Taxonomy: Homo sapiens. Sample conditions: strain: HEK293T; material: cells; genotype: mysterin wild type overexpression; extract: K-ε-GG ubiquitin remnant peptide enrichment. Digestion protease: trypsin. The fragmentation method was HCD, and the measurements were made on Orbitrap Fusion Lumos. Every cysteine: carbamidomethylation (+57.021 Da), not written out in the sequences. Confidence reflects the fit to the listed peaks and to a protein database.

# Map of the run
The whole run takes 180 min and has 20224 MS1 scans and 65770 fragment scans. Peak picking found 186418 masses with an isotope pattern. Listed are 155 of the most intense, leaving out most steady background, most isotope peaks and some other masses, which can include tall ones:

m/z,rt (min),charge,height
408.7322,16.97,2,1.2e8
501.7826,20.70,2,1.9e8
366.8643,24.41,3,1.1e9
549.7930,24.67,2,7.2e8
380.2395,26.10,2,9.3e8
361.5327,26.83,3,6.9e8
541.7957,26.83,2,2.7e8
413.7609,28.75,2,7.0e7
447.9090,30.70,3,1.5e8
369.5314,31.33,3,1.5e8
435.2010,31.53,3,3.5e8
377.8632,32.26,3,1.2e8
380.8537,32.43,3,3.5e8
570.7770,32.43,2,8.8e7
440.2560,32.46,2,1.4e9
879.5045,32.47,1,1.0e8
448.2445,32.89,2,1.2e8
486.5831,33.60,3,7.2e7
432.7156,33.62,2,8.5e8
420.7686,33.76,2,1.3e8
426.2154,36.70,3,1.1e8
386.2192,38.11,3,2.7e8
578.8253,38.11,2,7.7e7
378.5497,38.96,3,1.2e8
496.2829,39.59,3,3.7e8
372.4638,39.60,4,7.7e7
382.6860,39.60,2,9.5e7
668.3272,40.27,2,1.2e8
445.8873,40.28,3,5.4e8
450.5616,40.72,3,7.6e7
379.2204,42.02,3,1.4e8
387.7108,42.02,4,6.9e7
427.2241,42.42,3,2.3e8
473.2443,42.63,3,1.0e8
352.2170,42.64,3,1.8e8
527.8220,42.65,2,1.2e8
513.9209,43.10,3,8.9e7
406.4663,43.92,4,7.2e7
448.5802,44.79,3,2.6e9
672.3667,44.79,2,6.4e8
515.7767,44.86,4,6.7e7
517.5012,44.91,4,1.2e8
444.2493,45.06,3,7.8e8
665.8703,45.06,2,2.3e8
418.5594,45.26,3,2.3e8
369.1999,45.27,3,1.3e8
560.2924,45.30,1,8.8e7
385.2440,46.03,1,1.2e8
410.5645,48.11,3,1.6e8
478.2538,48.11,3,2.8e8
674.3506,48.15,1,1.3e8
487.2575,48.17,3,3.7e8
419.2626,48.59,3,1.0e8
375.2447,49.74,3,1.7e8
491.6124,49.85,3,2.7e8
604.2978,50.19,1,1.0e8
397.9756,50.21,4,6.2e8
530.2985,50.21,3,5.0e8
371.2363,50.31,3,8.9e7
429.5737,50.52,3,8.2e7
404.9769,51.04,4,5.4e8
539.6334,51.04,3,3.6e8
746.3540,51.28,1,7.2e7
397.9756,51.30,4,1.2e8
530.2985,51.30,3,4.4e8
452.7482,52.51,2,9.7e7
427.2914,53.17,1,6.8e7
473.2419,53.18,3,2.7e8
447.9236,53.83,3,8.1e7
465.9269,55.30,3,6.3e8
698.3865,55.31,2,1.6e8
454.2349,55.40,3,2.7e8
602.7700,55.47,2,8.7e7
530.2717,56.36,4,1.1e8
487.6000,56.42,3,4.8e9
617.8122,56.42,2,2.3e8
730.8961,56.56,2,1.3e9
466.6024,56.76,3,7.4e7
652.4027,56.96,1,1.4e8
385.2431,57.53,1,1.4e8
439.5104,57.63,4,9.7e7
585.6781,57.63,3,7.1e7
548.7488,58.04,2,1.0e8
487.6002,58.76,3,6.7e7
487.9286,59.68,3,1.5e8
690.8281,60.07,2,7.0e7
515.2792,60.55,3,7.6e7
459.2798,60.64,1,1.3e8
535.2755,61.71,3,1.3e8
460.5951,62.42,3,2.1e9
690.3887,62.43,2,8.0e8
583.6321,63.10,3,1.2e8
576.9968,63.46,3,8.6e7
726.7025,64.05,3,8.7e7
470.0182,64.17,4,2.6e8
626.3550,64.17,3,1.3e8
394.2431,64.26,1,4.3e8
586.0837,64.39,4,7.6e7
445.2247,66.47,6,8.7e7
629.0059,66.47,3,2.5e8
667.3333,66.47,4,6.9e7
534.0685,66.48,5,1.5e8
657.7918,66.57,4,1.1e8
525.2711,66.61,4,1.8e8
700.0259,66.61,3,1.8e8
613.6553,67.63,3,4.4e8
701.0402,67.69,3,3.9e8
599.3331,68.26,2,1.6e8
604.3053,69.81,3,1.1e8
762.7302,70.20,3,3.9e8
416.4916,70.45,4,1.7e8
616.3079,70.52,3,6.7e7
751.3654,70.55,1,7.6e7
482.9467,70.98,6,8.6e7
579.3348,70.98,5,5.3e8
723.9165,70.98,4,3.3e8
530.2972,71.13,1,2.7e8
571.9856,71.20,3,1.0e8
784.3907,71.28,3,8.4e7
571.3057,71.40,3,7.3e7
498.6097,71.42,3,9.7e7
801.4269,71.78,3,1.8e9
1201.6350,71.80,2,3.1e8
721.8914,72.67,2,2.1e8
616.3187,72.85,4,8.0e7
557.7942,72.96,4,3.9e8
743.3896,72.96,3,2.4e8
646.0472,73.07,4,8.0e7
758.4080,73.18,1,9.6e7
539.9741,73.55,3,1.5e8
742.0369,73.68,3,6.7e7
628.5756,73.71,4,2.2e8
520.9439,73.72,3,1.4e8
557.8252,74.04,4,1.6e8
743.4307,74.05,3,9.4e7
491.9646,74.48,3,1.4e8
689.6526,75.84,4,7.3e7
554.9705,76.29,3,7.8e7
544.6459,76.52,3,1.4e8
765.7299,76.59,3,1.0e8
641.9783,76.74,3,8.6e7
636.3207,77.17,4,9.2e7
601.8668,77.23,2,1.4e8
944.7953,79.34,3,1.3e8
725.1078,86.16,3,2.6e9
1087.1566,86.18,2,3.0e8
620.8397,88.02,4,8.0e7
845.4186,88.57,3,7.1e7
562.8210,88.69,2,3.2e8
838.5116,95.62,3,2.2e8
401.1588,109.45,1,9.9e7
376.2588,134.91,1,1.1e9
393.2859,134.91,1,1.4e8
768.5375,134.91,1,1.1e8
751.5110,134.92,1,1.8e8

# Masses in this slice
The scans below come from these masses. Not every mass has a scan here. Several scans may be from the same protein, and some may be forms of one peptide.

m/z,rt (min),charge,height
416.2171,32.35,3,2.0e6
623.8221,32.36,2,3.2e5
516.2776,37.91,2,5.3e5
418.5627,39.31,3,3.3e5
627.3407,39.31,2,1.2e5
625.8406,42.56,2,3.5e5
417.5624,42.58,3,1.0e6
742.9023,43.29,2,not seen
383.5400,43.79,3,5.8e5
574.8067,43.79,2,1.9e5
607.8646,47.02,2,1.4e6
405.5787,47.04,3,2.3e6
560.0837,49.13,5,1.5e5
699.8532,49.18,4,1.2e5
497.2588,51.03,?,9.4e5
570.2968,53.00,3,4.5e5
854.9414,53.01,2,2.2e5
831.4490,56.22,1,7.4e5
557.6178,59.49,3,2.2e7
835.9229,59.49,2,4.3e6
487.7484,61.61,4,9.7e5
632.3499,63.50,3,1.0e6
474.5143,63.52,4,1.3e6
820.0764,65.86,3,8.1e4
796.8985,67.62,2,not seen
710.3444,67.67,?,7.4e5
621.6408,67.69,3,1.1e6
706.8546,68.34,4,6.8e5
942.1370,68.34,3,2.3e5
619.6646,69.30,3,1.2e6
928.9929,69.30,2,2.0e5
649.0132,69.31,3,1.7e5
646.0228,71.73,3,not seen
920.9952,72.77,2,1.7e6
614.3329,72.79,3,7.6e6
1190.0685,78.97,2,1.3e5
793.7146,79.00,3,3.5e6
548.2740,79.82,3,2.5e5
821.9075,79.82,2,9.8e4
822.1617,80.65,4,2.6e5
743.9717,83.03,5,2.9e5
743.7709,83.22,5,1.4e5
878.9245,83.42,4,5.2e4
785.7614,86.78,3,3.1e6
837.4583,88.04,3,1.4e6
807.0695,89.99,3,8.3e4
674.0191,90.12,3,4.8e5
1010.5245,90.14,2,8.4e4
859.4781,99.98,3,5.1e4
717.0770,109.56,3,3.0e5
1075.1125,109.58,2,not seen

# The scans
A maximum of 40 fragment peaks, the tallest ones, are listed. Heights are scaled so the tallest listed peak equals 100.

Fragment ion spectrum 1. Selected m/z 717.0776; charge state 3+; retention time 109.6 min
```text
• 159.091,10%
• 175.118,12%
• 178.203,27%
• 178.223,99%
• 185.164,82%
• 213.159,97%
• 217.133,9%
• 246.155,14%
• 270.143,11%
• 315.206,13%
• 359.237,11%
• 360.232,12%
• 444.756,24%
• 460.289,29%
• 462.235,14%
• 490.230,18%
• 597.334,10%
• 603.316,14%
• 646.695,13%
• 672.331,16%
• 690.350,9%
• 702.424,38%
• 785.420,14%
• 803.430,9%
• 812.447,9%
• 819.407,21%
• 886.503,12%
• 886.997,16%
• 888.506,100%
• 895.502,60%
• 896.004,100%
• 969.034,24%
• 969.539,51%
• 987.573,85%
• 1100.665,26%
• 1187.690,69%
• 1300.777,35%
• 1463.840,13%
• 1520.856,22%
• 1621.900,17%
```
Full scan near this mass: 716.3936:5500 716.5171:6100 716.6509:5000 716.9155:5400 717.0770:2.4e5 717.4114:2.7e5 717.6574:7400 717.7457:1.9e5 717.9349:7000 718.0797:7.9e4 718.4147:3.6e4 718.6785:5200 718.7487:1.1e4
Call: VLFPATGYLSIVWK[+114.0429]TLAR
ID confidence: 0.99
Alternative assignments: nothing close
Annotation: b15++ at 896.004, y6 at 888.506, b2 at 213.159, y7 at 987.573, a2 at 185.164, y9 at 1187.690, y15++ at 895.502, y16++ iso1 at 969.539, y5 at 702.424, y10 at 1300.777, y4 at 460.289, y8 at 1100.665, y16++ at 969.034, y6++ at 444.756, y12 at 1520.856, int PATGY at 490.230, y13 at 1621.900, b15-H2O++ at 886.997, int PATGYL at 603.316, y2 at 246.155, y11 at 1463.840, y15-H2O++ at 886.503, b3 at 360.232, y1 at 175.118, y3 at 359.237, int PAT at 270.143, y15+++ at 597.334, imm. W at 159.091

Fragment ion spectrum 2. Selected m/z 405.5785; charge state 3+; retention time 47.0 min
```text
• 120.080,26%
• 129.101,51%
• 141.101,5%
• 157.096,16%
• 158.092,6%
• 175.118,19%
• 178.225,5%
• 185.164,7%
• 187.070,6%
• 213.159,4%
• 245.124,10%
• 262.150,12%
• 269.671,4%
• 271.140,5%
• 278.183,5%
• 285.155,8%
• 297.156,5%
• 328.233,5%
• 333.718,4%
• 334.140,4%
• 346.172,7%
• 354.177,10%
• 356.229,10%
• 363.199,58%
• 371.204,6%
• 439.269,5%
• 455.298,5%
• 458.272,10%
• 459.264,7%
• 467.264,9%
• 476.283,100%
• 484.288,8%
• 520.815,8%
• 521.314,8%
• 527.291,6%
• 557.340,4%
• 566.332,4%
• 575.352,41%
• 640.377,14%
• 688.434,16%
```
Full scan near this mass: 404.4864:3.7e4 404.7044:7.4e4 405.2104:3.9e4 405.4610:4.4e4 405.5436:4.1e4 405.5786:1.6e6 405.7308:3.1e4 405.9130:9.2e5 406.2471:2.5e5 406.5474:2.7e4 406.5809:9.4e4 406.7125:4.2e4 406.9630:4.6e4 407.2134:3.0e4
Call: GVQK[+114.0429]LVLTSR
ID confidence: 0.99
Alternative assignments: nothing close
Annotation: y4 at 476.283, y3 at 363.199, a2 at 129.101, y5 at 575.352, y1 at 175.118, y6 at 688.434, b2 at 157.096, b5 at 640.377, y2 at 262.150, y4-H2O at 458.272, y2-NH3 at 245.124, int K[+114.0429]L at 356.229, y8-NH3++ at 521.314, int QK[+114.0429]L at 484.288, b9++ at 520.815, b3 at 285.155, int LV-CO at 185.164, y3-NH3 at 346.172, y1-NH3 at 158.092, b4 at 527.291, int QK[+114.0429] at 371.204, int K[+114.0429]L-CO at 328.233, int K[+114.0429]LV at 455.298, y5-H2O at 557.340, int LV at 213.159

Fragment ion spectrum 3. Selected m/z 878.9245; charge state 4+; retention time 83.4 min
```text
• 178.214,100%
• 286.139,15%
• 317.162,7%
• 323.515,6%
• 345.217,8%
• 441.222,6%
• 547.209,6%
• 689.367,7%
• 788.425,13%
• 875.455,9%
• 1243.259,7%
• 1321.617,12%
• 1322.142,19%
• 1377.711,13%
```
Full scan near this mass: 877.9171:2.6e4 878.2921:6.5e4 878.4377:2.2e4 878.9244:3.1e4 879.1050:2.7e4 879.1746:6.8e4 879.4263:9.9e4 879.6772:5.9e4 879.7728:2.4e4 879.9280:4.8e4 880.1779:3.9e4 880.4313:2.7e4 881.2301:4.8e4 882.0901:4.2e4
Call: DGLLENQTPEFFQDVCK[+114.0429]PK[+114.0429]YSGTLNLDR
ID confidence: 0.30
Alternative assignments: nothing close
Annotation: b3 at 286.139, y11 at 1377.711, y7 at 788.425, y8 at 875.455, y11++ at 689.367

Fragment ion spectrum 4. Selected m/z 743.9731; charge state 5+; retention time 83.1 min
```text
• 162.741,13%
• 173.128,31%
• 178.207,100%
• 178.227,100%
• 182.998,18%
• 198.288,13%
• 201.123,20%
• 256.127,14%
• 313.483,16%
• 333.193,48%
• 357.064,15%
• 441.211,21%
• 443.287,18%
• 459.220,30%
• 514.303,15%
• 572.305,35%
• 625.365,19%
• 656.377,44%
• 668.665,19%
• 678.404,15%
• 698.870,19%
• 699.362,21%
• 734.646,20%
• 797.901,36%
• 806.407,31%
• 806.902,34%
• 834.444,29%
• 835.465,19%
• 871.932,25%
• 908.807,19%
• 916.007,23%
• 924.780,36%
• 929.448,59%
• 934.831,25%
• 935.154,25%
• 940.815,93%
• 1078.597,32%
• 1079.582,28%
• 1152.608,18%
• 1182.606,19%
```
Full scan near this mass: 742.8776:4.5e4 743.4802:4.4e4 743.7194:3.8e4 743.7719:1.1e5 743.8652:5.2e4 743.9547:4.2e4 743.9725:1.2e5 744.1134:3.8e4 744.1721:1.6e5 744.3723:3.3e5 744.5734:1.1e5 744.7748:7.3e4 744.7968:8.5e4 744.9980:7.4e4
Call: TTANAIYCPPK[+114.0429]LQATLDMQSGIIHAAEEKDWK isolated at M+1
ID confidence: 0.90
Alternative assignments: nothing close
Annotation: y24+++ at 940.815, y16++ at 929.448, y2 at 333.193, y14-NH3++ at 797.901, b6 at 572.305, y14++ iso1 at 806.902, y14++ at 806.407, b5 at 459.220, y15++ at 871.932, b5-H2O at 441.211, y12++ at 698.870, b3-H2O at 256.127

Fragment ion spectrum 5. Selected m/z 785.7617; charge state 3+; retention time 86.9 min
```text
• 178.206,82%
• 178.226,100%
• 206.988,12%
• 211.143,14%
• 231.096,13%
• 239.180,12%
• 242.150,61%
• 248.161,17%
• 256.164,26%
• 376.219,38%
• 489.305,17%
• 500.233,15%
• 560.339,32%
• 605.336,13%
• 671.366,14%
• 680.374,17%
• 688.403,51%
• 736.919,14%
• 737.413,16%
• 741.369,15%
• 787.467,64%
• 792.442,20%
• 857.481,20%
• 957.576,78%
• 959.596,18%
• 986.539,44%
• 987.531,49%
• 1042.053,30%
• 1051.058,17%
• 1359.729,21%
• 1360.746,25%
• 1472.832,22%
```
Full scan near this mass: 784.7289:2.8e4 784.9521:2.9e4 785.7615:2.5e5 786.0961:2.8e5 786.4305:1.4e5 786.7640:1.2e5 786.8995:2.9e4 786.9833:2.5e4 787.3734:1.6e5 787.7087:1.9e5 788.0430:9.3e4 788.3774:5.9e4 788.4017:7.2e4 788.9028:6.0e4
Call: AALQEELQLCK[+114.0429]GLVQALQTK
ID confidence: 0.99
Alternative assignments: nothing close
Annotation: y9 at 957.576, y7 at 787.467, int LQ at 242.150, y6 at 688.403, y16++ at 986.539, y3 at 376.219, y5 at 560.339, y17-NH3++ at 1042.053, b3 at 256.164, y12 at 1472.832, y11 at 1359.729, y14++ at 857.481, y13-NH3++ at 792.442, y11++ at 680.374, y2 at 248.161, y4 at 489.305, int LQEE at 500.233, y12++ at 736.919, y6-NH3 at 671.366

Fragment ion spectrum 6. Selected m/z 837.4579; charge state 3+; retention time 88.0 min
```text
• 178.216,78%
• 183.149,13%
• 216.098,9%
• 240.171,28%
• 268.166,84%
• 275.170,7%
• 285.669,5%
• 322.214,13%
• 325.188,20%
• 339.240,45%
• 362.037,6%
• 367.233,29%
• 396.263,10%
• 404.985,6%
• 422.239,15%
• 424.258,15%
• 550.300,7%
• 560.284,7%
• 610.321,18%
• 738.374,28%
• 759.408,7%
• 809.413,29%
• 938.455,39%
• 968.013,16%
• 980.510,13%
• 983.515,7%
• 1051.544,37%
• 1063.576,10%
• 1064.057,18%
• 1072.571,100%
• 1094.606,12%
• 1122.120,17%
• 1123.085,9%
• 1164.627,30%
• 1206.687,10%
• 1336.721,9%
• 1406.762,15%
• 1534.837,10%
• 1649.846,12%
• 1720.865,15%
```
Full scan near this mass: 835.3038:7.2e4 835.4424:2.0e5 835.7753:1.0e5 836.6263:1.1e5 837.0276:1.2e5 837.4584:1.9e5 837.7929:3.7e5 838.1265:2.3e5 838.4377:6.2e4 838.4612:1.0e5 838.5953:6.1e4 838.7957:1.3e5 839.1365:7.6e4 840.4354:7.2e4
Call: GPIVPLNVADQK[+114.0429]LLEASTQFQK
ID confidence: 0.99
Alternative assignments: nothing close
Annotation: y18++ at 1072.571, b3 at 268.166, a4 at 339.240, y8 at 938.455, y9 at 1051.544, y10 at 1164.627, y7 at 809.413, b4 at 367.233, y6 at 738.374, a3 at 240.171, int PLN at 325.188, y18-NH3++ at 1064.057, int PLNVAD at 610.321, y14 at 1720.865, y11 at 1406.762, int VPLN at 424.258, y3 at 422.239, y13 at 1649.846, y12 at 1534.837, y18-H2O++ at 1063.576, y2 at 275.170, y12-NH3++ at 759.408, y4 at 550.300

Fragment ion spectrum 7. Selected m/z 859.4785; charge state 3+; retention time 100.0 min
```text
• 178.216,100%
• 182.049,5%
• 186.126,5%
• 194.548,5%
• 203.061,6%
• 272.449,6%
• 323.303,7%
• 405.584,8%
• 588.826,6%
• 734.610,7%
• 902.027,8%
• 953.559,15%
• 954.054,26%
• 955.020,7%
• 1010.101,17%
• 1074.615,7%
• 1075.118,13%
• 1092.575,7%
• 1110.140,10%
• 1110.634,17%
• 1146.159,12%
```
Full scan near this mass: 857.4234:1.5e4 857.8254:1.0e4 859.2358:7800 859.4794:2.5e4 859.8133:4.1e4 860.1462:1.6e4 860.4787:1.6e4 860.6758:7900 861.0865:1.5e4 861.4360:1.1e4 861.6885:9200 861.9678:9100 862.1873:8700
Call: TGQAAELGGLLK[+114.0429]YVRPFLNSISK
ID confidence: 0.50
Alternative assignments: TGQAAELGGLLKYVRPFLNSISK[+114.0429] (0.10)
Localization is not certain.
Annotation under the best match: y16++ iso1 at 954.054, y17++ at 1010.101, y19++ iso1 at 1110.634, y16++ at 953.559, y18++ iso1 at 1075.118, y19++ at 1110.140, y18++ at 1074.615

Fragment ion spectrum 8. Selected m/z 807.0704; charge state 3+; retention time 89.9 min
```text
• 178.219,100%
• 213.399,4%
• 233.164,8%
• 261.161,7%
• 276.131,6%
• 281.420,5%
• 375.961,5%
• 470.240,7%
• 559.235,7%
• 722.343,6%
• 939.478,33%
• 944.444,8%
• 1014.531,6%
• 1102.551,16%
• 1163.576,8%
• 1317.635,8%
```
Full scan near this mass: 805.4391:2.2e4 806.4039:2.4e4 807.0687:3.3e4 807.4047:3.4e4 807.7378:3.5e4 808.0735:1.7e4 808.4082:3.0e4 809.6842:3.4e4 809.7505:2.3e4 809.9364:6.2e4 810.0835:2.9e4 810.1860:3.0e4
Call: IFQALCK[+114.0429]DNIYPAFQMFAK
ID confidence: 0.60
Alternative assignments: nothing close
Annotation: y8 at 939.478, y9 at 1102.551, a2 at 233.164, y8++ at 470.240, b2 at 261.161

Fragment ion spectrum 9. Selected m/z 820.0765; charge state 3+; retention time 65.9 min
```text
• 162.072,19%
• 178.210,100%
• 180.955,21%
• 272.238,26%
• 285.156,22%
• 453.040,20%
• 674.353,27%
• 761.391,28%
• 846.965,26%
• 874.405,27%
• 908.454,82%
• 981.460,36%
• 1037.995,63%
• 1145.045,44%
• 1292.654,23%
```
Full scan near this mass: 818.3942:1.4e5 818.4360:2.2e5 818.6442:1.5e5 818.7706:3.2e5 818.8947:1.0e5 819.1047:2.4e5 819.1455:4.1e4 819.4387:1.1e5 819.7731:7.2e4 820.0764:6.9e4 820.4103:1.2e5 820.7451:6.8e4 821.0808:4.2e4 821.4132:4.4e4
Call: VANVIVDHSLQDCVFSK[+114.0429]EAGR
ID confidence: 0.90
Alternative assignments: nothing close
Annotation: y7 at 908.454, y17++ at 1037.995, y16++ at 981.460, y6 at 761.391, y5 at 674.353, y14++ at 874.405, b3 at 285.156

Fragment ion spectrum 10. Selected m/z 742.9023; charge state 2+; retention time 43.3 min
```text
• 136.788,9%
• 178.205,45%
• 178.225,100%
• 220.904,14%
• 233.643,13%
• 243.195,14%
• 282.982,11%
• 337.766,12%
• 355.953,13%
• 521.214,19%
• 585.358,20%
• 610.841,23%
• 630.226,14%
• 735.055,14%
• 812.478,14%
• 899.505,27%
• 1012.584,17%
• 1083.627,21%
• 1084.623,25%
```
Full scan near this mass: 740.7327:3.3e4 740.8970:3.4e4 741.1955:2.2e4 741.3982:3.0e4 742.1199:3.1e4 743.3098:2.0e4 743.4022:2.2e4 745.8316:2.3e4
Call: TYHALSNLPK[+114.0429]AR
ID confidence: 0.99
Alternative assignments: nothing close
Annotation: y7 at 899.505, y9 iso1 at 1084.623, y10++ at 610.841, y9 at 1083.627, y4 at 585.358, y8 at 1012.584, y6 at 812.478

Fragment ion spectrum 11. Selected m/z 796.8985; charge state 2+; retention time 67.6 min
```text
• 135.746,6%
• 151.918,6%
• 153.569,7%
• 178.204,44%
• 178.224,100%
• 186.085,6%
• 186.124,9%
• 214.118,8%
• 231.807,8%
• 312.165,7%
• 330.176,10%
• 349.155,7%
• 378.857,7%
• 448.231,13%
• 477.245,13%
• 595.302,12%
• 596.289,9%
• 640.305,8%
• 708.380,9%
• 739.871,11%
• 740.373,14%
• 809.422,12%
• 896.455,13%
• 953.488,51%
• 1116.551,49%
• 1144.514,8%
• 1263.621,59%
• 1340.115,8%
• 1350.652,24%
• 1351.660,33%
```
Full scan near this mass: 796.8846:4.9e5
Call: K[+114.0429]SFYGSTLFLCR
ID confidence: 0.99
Alternative assignments: nothing close
Annotation: y10 at 1263.621, y8 at 953.488, y9 at 1116.551, y11 iso1 at 1351.660, y11 at 1350.652, y7 at 896.455, y3 at 448.231, b3 at 477.245, y6 at 809.422, y4 at 595.302, b2 at 330.176, y5 at 708.380, b4 at 640.305, b2-H2O at 312.165

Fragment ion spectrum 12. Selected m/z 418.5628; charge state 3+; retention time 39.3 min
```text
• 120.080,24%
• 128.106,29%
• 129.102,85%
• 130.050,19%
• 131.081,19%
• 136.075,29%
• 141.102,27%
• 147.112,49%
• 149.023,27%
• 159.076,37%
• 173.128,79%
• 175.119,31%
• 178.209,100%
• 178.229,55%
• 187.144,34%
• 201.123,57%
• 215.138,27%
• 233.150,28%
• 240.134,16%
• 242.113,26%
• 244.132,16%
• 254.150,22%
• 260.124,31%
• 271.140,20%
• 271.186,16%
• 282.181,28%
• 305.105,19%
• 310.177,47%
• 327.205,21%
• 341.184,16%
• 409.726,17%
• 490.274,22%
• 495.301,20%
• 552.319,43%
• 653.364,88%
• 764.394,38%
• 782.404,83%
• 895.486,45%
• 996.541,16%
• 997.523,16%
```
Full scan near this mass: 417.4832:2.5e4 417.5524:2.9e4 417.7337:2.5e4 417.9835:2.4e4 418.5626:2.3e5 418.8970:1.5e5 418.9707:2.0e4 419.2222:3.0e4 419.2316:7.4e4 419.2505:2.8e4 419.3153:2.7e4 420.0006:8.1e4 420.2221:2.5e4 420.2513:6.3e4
Call: VTGTLETK[+114.0429]YK
ID confidence: 0.99
Alternative assignments: nothing close
Annotation: y4 at 653.364, y1-H2O at 129.102, y5 at 782.404, a2 at 173.128, b2 at 201.123, y1 at 147.112, y2 at 310.177, y6 at 895.486, y3 at 552.319, y5-H2O at 764.394, int TG at 159.076, int TL-CO at 187.144, int TGT at 260.124, imm. Y at 136.075, int TL at 215.138, int TGT-H2O at 242.113, int TG-CO at 131.081, b4-H2O at 341.184, b3-H2O at 240.134, y7 at 996.541

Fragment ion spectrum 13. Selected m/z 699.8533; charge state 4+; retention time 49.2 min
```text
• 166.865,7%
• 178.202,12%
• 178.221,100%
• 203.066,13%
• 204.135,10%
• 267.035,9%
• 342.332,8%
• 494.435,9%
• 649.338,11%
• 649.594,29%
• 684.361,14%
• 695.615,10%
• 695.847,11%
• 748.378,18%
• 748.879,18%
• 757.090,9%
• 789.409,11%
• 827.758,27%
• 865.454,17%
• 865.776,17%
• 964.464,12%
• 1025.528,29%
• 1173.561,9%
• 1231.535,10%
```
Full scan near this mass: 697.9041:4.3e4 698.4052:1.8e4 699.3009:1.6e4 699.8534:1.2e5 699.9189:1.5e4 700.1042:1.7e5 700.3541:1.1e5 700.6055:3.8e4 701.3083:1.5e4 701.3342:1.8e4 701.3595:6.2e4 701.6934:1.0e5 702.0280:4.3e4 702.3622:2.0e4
Call: SDLDTSKPLSEKPITHK[+114.0429]VEEEDGK
ID confidence: 0.85
Alternative assignments: nothing close
Annotation: y22++++ iso1 at 649.594, y17++ at 1025.528, y21+++ at 827.758, y12++ iso1 at 748.879, y12++ at 748.378, y22+++ at 865.454, b2 at 203.066, y22++++ at 649.338, y20+++ at 789.409, y2 at 204.135, b11 at 1173.561

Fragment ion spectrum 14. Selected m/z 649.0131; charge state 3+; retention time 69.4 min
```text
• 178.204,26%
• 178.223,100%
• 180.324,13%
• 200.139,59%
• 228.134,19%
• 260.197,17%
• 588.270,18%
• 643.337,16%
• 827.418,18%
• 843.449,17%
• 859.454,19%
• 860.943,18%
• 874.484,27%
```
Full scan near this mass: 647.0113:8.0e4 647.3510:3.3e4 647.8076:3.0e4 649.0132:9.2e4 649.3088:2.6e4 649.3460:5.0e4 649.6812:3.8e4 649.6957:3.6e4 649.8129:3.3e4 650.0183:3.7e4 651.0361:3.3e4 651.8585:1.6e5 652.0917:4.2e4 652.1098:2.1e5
Call: NLSDVATK[+114.0429]QEGLESVLK
ID confidence: 0.60
Alternative assignments: nothing close
Annotation: a2 at 200.139, y8 at 874.484, b2 at 228.134, y15++ at 859.454, y2 at 260.197, precursor-NH3+++ at 643.337

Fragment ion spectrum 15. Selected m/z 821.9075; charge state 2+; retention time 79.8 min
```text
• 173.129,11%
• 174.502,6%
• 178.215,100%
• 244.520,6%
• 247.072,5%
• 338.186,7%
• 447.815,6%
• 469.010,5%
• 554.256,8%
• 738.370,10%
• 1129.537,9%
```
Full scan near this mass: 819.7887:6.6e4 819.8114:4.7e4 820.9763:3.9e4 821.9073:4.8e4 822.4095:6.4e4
Call: SLADFEK[+114.0429]ALTDYR
ID confidence: 0.90
Alternative assignments: nothing close
Annotation: a2 at 173.129, y6 at 738.370, y4 at 554.256, y2 at 338.186

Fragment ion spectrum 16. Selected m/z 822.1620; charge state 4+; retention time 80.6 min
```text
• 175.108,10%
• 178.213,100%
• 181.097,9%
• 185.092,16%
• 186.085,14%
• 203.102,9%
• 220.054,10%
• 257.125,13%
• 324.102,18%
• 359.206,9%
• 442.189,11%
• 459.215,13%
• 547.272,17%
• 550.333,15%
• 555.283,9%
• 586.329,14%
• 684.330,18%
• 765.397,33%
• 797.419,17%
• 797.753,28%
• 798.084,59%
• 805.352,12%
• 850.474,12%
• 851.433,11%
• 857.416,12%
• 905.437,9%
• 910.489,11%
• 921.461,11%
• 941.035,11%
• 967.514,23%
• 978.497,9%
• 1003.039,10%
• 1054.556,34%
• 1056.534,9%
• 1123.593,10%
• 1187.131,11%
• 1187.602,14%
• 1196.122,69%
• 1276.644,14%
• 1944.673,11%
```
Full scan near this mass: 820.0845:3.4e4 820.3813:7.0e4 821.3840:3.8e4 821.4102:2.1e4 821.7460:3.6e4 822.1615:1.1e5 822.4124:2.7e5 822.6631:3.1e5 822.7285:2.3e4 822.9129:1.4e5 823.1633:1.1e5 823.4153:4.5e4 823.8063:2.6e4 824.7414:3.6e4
Call: TTANAIYCPPK[+114.0429]LQATLDMQSGIIHAAEEK
ID confidence: 0.90
Alternative assignments: nothing close
Annotation: y21++ at 1196.122, y21+++ iso1 at 798.084, y10 at 1054.556, y20+++ at 765.397, y21+++ at 797.753, y9 at 967.514, y6 at 684.330, int YC at 324.102, y7 at 797.419, y5 at 547.272, b2-H2O at 185.092, int PPK[+114.0429]L at 550.333, int AN at 186.085, y21-NH3++ at 1187.602, b5 at 459.215, int ANA at 257.125, y16++ at 857.416, y17++ at 921.461, y8 at 910.489, b5-NH3 at 442.189, y21-H2O++ at 1187.131, a2 at 175.108, y23+++ at 905.437, b17-NH3++ at 978.497, b2 at 203.102, b6-NH3 at 555.283

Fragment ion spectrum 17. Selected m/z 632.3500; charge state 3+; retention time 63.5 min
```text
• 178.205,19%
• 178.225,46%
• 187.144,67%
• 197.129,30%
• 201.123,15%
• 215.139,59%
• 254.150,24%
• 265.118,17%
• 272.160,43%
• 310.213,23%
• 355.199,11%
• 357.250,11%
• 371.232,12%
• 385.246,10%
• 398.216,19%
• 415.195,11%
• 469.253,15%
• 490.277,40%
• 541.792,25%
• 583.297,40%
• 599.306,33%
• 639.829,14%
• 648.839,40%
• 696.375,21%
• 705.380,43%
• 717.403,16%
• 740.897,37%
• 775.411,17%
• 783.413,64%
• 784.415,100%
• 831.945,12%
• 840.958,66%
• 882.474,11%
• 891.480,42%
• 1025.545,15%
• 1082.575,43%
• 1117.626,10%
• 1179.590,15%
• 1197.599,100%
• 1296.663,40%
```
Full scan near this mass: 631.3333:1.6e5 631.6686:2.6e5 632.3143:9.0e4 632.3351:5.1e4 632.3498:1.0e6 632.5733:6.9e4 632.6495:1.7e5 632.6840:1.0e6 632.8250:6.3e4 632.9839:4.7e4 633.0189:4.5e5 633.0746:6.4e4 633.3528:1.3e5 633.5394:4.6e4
Call: LTLSALVDGK[+114.0429]SINAGGHK
ID confidence: 0.99
Alternative assignments: nothing close
Annotation: y15++ at 784.415, y11 at 1197.599, a2 at 187.144, y16++ at 840.958, y8 at 783.413, b2 at 215.139, y10 at 1082.575, int LSA at 272.160, y13++ at 705.380, y17++ at 891.480, y12++ at 648.839, y12 at 1296.663, y6 at 583.297, y14++ at 740.897, y11++ at 599.306, b2-H2O at 197.129, y10++ at 541.792, int LSA-H2O at 254.150, b3-H2O at 310.213, y7 at 696.375, y4 at 398.216, y15-H2O++ at 775.411, y5 at 469.253, y9 at 1025.545, int LS at 201.123, y11-H2O at 1179.590, y12-H2O++ at 639.829, int SALV at 371.232, y16-H2O++ at 831.945, int DGK[+114.0429] at 415.195, y17-H2O++ at 882.474, int LSAL at 385.246

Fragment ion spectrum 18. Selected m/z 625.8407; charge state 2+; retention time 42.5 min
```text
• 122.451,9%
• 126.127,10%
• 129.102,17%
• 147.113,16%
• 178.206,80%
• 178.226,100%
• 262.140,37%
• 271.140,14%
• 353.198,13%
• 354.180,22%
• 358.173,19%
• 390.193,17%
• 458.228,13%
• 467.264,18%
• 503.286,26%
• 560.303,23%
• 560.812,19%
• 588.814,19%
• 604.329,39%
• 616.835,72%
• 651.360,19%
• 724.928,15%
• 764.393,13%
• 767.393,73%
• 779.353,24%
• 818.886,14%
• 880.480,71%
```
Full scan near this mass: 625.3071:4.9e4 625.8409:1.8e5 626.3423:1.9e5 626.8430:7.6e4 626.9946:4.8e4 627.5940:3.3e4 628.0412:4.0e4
Call: QK[+114.0429]LYTLQDK
ID confidence: 0.99
Alternative assignments: nothing close
Annotation: y6 at 767.393, precursor-H2O++ at 616.835, y7 at 880.480, y5 at 604.329, y2 at 262.140, y4 at 503.286, b2-NH3 at 354.180, b3-NH3 at 467.264, y3 at 390.193, y1-H2O at 129.102, y1 at 147.113, b2-H2O at 353.198, int TLQD at 458.228

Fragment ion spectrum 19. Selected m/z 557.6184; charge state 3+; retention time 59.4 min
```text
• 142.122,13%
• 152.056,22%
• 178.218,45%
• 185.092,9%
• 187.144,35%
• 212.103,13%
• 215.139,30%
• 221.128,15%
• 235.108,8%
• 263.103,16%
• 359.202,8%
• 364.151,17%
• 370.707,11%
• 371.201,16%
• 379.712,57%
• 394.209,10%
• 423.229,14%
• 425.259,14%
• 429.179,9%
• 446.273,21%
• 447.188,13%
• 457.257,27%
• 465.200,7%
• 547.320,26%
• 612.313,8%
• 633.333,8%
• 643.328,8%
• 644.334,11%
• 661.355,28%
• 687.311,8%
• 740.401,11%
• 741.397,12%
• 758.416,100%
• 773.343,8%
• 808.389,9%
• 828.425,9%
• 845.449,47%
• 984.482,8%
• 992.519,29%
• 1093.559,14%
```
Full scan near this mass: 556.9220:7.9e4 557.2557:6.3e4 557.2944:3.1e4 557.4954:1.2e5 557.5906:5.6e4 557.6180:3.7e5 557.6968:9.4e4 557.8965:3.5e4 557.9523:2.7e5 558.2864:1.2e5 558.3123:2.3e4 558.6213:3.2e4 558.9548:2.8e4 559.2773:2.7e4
Call: LTFDTTFSPNTGK[+114.0429]K
ID confidence: 0.90
Alternative assignments: LTFDTTFSPNTGKK[+114.0429] (0.10)
Localization is not certain.
Annotation under the best match: y6 at 758.416, y6++ at 379.712, y7 at 845.449, a2 at 187.144, b2 at 215.139, y8 at 992.519, y5 at 661.355, y4 at 547.320, y3 at 446.273, int TFD at 364.151, y6-NH3++ at 371.201, int FD at 263.103, y9 at 1093.559, y7++ at 423.229, int PN at 212.103, y6-NH3 at 741.397, y6-H2O at 740.401, y6-H2O++ at 370.707, y5-NH3 at 644.334, y7-NH3 at 828.425, int SP at 185.092, b7-H2O at 808.389, int FS at 235.108, int PNTGK[+114.0429] at 612.313, int TFDT at 465.200

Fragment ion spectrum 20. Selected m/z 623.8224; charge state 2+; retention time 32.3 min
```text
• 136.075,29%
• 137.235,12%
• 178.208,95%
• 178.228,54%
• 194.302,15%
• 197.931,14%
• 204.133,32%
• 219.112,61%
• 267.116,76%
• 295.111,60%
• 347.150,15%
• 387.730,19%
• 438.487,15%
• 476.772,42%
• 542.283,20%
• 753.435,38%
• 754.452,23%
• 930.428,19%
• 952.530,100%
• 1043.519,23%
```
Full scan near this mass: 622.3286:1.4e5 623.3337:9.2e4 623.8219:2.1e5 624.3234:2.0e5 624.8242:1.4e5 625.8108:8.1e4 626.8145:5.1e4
Call: YMAQGK[+114.0429]HIGK
ID confidence: 0.98
Alternative assignments: nothing close
Annotation: y8 at 952.530, a2 at 267.116, b2 at 295.111, y8++ at 476.772, y6 at 753.435, y2 at 204.133, imm. Y at 136.075, b8 at 1043.519, y9++ at 542.283, b7 at 930.428

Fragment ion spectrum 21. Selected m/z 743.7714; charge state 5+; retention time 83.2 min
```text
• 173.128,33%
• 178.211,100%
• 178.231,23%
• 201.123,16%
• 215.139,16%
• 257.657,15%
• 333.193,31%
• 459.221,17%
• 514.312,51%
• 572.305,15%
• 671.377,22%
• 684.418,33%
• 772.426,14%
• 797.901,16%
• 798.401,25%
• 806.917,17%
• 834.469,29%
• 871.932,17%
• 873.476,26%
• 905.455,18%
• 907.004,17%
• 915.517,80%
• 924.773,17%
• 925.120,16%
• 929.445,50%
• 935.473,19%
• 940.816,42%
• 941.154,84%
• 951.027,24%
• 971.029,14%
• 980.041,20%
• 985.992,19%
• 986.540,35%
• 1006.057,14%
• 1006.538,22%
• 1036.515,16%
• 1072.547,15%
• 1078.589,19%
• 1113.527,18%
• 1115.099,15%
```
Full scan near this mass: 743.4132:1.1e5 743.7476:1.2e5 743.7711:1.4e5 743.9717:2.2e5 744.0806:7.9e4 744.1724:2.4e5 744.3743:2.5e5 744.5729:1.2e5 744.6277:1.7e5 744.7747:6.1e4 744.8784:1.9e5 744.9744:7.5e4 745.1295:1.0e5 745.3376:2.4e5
Against scan 16, the neutral mass is about 429.20 Da heavier. The peaks in common include scan 16's b5. Moved by the same mass, divided by the ion's charge: that scan's y6 to 1113.527 (y9 here), y21+++ to 940.816 (y24+++ here).
Call: TTANAIYCPPK[+114.0429]LQATLDMQSGIIHAAEEKDWK
ID confidence: 0.90
Alternative assignments: nothing close
Annotation: y24+++ iso1 at 941.154, y16++ at 929.445, y24+++ at 940.816, y2 at 333.193, y14-NH3++ iso1 at 798.401, y17++ at 985.992, y9 at 1113.527, b5 at 459.221, y15++ at 871.932, y18++ at 1036.515, y14-NH3++ at 797.901, b6 at 572.305

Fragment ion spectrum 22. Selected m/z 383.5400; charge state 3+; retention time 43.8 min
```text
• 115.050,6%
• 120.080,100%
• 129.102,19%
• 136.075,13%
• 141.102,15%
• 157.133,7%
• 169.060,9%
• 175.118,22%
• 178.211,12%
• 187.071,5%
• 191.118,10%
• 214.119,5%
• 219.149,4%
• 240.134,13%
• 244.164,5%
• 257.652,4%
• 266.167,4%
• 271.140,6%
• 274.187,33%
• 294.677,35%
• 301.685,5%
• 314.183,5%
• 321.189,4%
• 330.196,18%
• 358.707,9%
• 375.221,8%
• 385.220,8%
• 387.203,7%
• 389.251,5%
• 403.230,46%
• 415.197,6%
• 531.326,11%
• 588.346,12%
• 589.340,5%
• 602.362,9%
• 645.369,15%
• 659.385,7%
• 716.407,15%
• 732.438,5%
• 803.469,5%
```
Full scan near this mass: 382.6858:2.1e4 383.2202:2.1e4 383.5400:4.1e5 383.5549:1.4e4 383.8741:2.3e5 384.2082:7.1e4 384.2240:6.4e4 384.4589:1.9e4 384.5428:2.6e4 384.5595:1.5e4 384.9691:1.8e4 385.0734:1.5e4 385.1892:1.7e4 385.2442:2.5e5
Call: EGVFAK[+114.0429]EVR
ID confidence: 0.99
Alternative assignments: nothing close
Annotation: imm. F at 120.080, y3 at 403.230, y2 at 274.187, y1 at 175.118, y4 at 645.369, y5 at 716.407, y5++ at 358.707, b2-H2O at 169.060, y3-H2O at 385.220, b4-H2O at 415.197, b2 at 187.071, y4-H2O++ at 314.183

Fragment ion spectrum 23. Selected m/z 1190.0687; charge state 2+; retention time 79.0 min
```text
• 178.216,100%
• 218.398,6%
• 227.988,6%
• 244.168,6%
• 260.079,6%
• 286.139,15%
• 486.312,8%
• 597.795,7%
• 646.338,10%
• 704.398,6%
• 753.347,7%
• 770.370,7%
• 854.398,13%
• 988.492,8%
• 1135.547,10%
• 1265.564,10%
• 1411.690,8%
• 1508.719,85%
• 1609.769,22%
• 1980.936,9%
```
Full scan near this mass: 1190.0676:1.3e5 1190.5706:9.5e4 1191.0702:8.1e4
Call: DGLLENQTPEFFQDVCK[+114.0429]PK
ID confidence: 0.99
Alternative assignments: nothing close
Annotation: y11 at 1508.719, y12 at 1609.769, b3 at 286.139, b8-NH3 at 854.398, y8 at 1135.547, y4 at 646.338, y15 at 1980.936, y7 at 988.492, y10 at 1411.690, y3 at 486.312, b7-NH3 at 753.347, b7 at 770.370, y2 at 244.168

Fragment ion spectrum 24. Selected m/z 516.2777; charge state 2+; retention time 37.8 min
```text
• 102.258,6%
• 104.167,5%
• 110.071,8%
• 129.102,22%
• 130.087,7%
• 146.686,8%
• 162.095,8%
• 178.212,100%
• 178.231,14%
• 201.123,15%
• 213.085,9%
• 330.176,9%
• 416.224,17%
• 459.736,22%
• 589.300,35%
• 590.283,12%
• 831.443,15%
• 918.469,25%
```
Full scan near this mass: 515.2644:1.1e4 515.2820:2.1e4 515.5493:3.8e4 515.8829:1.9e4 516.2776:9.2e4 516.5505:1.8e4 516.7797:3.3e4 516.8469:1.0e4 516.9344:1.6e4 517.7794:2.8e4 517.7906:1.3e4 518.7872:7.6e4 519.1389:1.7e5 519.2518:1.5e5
Call: LSK[+114.0429]ADVER
ID confidence: 0.65
Alternative assignments: nothing close
Annotation: y5 at 589.300, y7 at 918.469, y7++ at 459.736, y6++ at 416.224, b2 at 201.123, y6 at 831.443

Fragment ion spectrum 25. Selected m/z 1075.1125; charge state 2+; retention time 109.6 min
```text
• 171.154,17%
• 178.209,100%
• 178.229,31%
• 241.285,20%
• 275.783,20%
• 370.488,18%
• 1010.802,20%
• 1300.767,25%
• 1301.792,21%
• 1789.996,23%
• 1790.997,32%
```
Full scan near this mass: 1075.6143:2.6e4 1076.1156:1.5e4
Call: VLFPATGYLSIVWK[+114.0429]TLAR
ID confidence: 0.60
Alternative assignments: nothing close
Annotation: b15 at 1790.997, y10 at 1300.767, y15 at 1789.996

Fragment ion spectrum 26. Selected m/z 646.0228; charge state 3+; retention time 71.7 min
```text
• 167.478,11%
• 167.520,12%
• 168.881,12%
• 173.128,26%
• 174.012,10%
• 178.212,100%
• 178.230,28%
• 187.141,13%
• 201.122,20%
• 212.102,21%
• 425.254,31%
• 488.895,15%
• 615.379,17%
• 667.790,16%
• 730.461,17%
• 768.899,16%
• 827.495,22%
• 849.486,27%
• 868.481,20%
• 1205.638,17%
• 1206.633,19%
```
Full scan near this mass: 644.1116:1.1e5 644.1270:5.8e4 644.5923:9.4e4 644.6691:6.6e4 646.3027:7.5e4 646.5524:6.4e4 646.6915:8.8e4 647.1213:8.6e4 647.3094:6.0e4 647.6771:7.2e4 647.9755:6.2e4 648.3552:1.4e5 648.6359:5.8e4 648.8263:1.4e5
Call: SLSLSK[+114.0429]LEDPHVDIIR
ID confidence: 0.90
Alternative assignments: nothing close
Annotation: y7++ at 425.254, y7 at 849.486, a2 at 173.128, y14++ at 868.481, b2 at 201.122, y10 at 1206.633, y5 at 615.379

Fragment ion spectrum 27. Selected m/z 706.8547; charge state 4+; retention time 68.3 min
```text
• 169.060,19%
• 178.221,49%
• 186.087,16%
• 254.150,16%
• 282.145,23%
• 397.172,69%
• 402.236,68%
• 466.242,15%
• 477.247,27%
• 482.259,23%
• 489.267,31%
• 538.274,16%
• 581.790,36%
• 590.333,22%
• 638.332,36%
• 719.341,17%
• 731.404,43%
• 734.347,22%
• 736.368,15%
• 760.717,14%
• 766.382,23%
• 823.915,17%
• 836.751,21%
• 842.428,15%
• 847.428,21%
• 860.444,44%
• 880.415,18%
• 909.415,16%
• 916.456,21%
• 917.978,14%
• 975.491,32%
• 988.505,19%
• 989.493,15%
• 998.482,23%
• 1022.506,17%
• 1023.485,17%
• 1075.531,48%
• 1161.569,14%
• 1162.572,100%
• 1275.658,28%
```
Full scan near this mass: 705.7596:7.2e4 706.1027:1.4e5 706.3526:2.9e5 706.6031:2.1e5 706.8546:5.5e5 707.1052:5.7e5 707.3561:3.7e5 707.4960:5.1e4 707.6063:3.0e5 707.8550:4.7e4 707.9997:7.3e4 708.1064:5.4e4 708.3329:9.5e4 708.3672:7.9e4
Call: EGLDISHLQGQEELLSSQEK[+114.0429]SPGTK
ID confidence: 0.99
Alternative assignments: nothing close
Annotation: y10 at 1162.572, b4-H2O at 397.172, y4 at 402.236, y9 at 1075.531, y7 at 860.444, y6 at 731.404, y11++ at 638.332, y10++ at 581.790, b9-H2O at 975.491, y5 at 489.267, y11 at 1275.658, b3-H2O at 282.145, y20+++ at 766.382, b7-H2O at 734.347, b8-H2O at 847.428, y16++ at 916.456, b2-H2O at 169.060, y8 at 988.505, y14++ at 823.915, y9++ at 538.274, int QG at 186.087, y22+++ at 842.428, int SHLQ at 466.242

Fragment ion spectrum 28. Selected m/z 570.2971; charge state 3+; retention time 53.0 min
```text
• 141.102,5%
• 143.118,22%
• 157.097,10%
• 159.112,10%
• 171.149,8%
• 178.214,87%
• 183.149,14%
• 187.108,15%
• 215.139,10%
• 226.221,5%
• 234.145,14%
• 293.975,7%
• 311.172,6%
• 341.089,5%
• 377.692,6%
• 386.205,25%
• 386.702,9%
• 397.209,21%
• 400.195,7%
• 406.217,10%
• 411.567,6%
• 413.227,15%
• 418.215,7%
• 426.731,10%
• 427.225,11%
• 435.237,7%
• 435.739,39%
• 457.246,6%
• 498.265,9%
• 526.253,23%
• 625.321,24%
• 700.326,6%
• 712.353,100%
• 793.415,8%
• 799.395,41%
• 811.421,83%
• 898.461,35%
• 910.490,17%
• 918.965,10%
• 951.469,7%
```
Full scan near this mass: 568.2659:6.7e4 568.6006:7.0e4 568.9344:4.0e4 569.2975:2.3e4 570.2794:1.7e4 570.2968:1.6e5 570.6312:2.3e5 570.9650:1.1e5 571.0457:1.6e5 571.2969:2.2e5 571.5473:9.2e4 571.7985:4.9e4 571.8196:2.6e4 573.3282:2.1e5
Call: SPGTK[+114.0429]DVVVSVEYSK
ID confidence: 0.99
Alternative assignments: nothing close
Annotation: y6 at 712.353, y7 at 811.421, b7 at 799.395, b8 at 898.461, y5 at 625.321, y4 at 526.253, y3 at 397.209, y8 at 910.490, int VS at 187.108, y2 at 234.145, a2 at 157.097, y7++ at 406.217, int VS-CO at 159.112, int PGTK[+114.0429] at 498.265, y7-H2O at 793.415, b6 at 700.326

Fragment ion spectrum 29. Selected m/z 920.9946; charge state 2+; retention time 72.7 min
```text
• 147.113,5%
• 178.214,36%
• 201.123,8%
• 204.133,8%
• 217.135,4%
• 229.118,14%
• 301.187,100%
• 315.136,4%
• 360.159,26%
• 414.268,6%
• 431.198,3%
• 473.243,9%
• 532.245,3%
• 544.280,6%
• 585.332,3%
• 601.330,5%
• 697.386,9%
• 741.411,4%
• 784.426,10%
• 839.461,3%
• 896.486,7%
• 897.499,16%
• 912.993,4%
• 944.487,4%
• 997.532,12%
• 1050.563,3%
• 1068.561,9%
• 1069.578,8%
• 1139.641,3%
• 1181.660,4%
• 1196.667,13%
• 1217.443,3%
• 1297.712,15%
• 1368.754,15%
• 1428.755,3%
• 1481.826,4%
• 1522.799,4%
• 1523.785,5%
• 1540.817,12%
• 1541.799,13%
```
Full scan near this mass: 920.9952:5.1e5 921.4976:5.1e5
Call: DIMLATGK[+114.0429]LSPDAIPGK
ID confidence: 0.99
Alternative assignments: nothing close
Annotation: y3 at 301.187, b3 at 360.159, y9 at 897.499, y12 at 1297.712, y13 at 1368.754, b2 at 229.118, y11 at 1196.667, b14 at 1540.817, y8 at 784.426, b4 at 473.243, y7 at 697.386, a2 at 201.123, y2 at 204.133, b5 at 544.280, y4 at 414.268, y1 at 147.113, b14-NH3 at 1523.785, y14 at 1481.826, b14-H2O at 1522.799, y14++ at 741.411, b8 at 944.487, y10 at 1139.641

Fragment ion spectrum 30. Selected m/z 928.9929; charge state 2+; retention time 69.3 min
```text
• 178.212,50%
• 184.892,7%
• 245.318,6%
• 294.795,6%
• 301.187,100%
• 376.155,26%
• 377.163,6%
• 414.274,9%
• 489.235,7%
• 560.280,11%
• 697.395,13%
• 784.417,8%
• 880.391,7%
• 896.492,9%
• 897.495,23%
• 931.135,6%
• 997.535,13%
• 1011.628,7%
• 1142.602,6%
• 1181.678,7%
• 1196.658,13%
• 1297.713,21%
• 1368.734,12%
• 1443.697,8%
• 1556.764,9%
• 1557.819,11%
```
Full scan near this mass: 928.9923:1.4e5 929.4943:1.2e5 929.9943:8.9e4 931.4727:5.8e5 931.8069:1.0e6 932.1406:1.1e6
Against scan 29, this peptide measures about 16.00 Da heavier. The peaks in common include that scan's y3, y4, y7, y8, y9, y11, y12 and y13. Moved by the same mass: that scan's b3 to 376.155, b4 to 489.235, b5 to 560.280.
Call: DIM[+15.9949]LATGK[+114.0429]LSPDAIPGK
ID confidence: 0.99
Alternative assignments: nothing close
Annotation: y3 at 301.187, b3 at 376.155, y9 at 897.495, y12 at 1297.713, y11 at 1196.658, y7 at 697.395, y13 at 1368.734, b5 at 560.280, y4 at 414.274, b13 at 1443.697, y8 at 784.417, b4 at 489.235, b10-H2O at 1142.602

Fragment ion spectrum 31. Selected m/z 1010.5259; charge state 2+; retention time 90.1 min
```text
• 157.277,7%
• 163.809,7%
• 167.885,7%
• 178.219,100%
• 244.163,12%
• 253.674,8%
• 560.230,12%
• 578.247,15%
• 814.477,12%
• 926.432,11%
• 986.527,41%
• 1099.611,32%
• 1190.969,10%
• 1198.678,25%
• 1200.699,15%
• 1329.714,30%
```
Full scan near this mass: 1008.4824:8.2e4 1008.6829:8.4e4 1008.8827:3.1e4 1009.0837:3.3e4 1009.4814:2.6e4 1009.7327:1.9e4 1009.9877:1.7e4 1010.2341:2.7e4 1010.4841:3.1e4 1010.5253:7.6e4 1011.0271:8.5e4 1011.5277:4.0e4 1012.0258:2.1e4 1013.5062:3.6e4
Call: IDFSDIMVLGDINTK[+114.0429]PK
ID confidence: 0.90
Alternative assignments: nothing close
Annotation: y8 at 986.527, y9 at 1099.611, y11 at 1329.714, y10 at 1198.678, b5 at 578.247, y2 at 244.163, b5-H2O at 560.230, y6 at 814.477

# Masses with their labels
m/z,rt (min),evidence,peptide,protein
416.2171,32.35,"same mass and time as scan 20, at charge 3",YMAQGK[+114.0429]HIGK,FASN
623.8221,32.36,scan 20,YMAQGK[+114.0429]HIGK,FASN
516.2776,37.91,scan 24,LSK[+114.0429]ADVER (uncertain),"PSMD11, if the peptide is right"
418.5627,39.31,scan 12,VTGTLETK[+114.0429]YK,VDAC2
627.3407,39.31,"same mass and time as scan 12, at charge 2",VTGTLETK[+114.0429]YK,VDAC2
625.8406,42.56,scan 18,QK[+114.0429]LYTLQDK,FASN
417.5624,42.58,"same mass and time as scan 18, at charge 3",QK[+114.0429]LYTLQDK,FASN
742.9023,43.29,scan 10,TYHALSNLPK[+114.0429]AR,PSMD11
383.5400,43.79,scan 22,EGVFAK[+114.0429]EVR,FASN
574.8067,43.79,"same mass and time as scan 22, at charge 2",EGVFAK[+114.0429]EVR,FASN
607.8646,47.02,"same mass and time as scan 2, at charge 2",GVQK[+114.0429]LVLTSR,FASN
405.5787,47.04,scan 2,GVQK[+114.0429]LVLTSR,FASN
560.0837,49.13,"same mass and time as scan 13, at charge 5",SDLDTSKPLSEKPITHK[+114.0429]VEEEDGK,SLC12A2
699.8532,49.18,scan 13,SDLDTSKPLSEKPITHK[+114.0429]VEEEDGK,SLC12A2
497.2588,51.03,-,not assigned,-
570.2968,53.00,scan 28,SPGTK[+114.0429]DVVVSVEYSK,SLC12A2
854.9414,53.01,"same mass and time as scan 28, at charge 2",SPGTK[+114.0429]DVVVSVEYSK,SLC12A2
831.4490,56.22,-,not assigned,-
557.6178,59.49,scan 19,LTFDTTFSPNTGK[+114.0429]K (site uncertain),VDAC2
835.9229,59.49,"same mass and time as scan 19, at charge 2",LTFDTTFSPNTGK[+114.0429]K (site uncertain),VDAC2
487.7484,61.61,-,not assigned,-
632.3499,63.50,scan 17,LTLSALVDGK[+114.0429]SINAGGHK,VDAC2
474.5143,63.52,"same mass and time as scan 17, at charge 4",LTLSALVDGK[+114.0429]SINAGGHK,VDAC2
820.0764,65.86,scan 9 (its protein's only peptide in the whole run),VANVIVDHSLQDCVFSK[+114.0429]EAGR,MIF4GD (rests on one peptide)
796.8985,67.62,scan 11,K[+114.0429]SFYGSTLFLCR,FASN
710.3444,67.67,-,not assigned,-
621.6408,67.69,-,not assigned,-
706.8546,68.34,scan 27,EGLDISHLQGQEELLSSQEK[+114.0429]SPGTK,SLC12A2
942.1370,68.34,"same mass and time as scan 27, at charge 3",EGLDISHLQGQEELLSSQEK[+114.0429]SPGTK,SLC12A2
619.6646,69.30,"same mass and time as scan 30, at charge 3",DIM[+15.9949]LATGK[+114.0429]LSPDAIPGK,FASN
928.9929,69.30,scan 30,DIM[+15.9949]LATGK[+114.0429]LSPDAIPGK,FASN
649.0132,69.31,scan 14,NLSDVATK[+114.0429]QEGLESVLK (uncertain),"JUP, if the peptide is right"
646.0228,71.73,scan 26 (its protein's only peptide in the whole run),SLSLSK[+114.0429]LEDPHVDIIR,TMEM43 (rests on one peptide)
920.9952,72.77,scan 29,DIMLATGK[+114.0429]LSPDAIPGK,FASN
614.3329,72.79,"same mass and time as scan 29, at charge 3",DIMLATGK[+114.0429]LSPDAIPGK,FASN
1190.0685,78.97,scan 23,DGLLENQTPEFFQDVCK[+114.0429]PK,FASN
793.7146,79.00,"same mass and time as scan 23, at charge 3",DGLLENQTPEFFQDVCK[+114.0429]PK,FASN
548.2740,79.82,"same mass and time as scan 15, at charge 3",SLADFEK[+114.0429]ALTDYR,PSMD11
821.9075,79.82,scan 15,SLADFEK[+114.0429]ALTDYR,PSMD11
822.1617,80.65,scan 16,TTANAIYCPPK[+114.0429]LQATLDMQSGIIHAAEEK,PSMD11
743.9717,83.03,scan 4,TTANAIYCPPK[+114.0429]LQATLDMQSGIIHAAEEKDWK isolated at M+1,PSMD11
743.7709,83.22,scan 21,TTANAIYCPPK[+114.0429]LQATLDMQSGIIHAAEEKDWK,PSMD11
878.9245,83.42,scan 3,DGLLENQTPEFFQDVCK[+114.0429]PK[+114.0429]YSGTLNLDR (only a guess),"FASN, if the peptide is right"
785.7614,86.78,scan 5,AALQEELQLCK[+114.0429]GLVQALQTK,FASN
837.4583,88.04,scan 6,GPIVPLNVADQK[+114.0429]LLEASTQFQK,SLC12A2
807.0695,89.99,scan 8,IFQALCK[+114.0429]DNIYPAFQMFAK (uncertain),"SLC12A2, if the peptide is right"
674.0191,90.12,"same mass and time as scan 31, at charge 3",IDFSDIMVLGDINTK[+114.0429]PK,SLC12A2
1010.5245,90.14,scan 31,IDFSDIMVLGDINTK[+114.0429]PK,SLC12A2
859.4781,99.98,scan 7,TGQAAELGGLLK[+114.0429]YVRPFLNSISK (uncertain),"PSMD11, if the peptide is right"
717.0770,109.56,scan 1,VLFPATGYLSIVWK[+114.0429]TLAR,FASN
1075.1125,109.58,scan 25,VLFPATGYLSIVWK[+114.0429]TLAR (uncertain),"FASN, if the peptide is right"

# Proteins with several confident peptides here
- Scans 1, 2, 5, 11, 18, 20, 22, 23, 29 and 30: 9 peptides of Fatty acid synthase (FASN, P49327). These scans cover residues 668-676, 884-901, 1064-1072, 1132-1151, 1393-1404, 1575-1591, 1842-1851, 1908-1917 and 1977-1995 of its 2511 residues. Scans 3 and 25 may belong here too.
- Scans 4, 10, 15, 16 and 21: 4 peptides of 26S proteasome non-ATPase regulatory subunit 11 (PSMD11, O00231). These scans cover residues 176-187, 195-226 and 298-310 of its 422 residues. Scans 7 and 24 may belong here too.
- Scans 6, 13, 27, 28 and 31: 5 peptides of Solute carrier family 12 member 2 (SLC12A2, P55011). These scans cover residues 924-958, 960-983, 996-1017 and 1081-1097 of its 1212 residues. Scan 8 may belong here too.
- Scans 12, 17 and 19: 3 peptides of Non-selective voltage-gated ion channel VDAC2 (VDAC2, P45880). These scans cover residues 65-74, 108-121 and 268-285 of its 294 residues.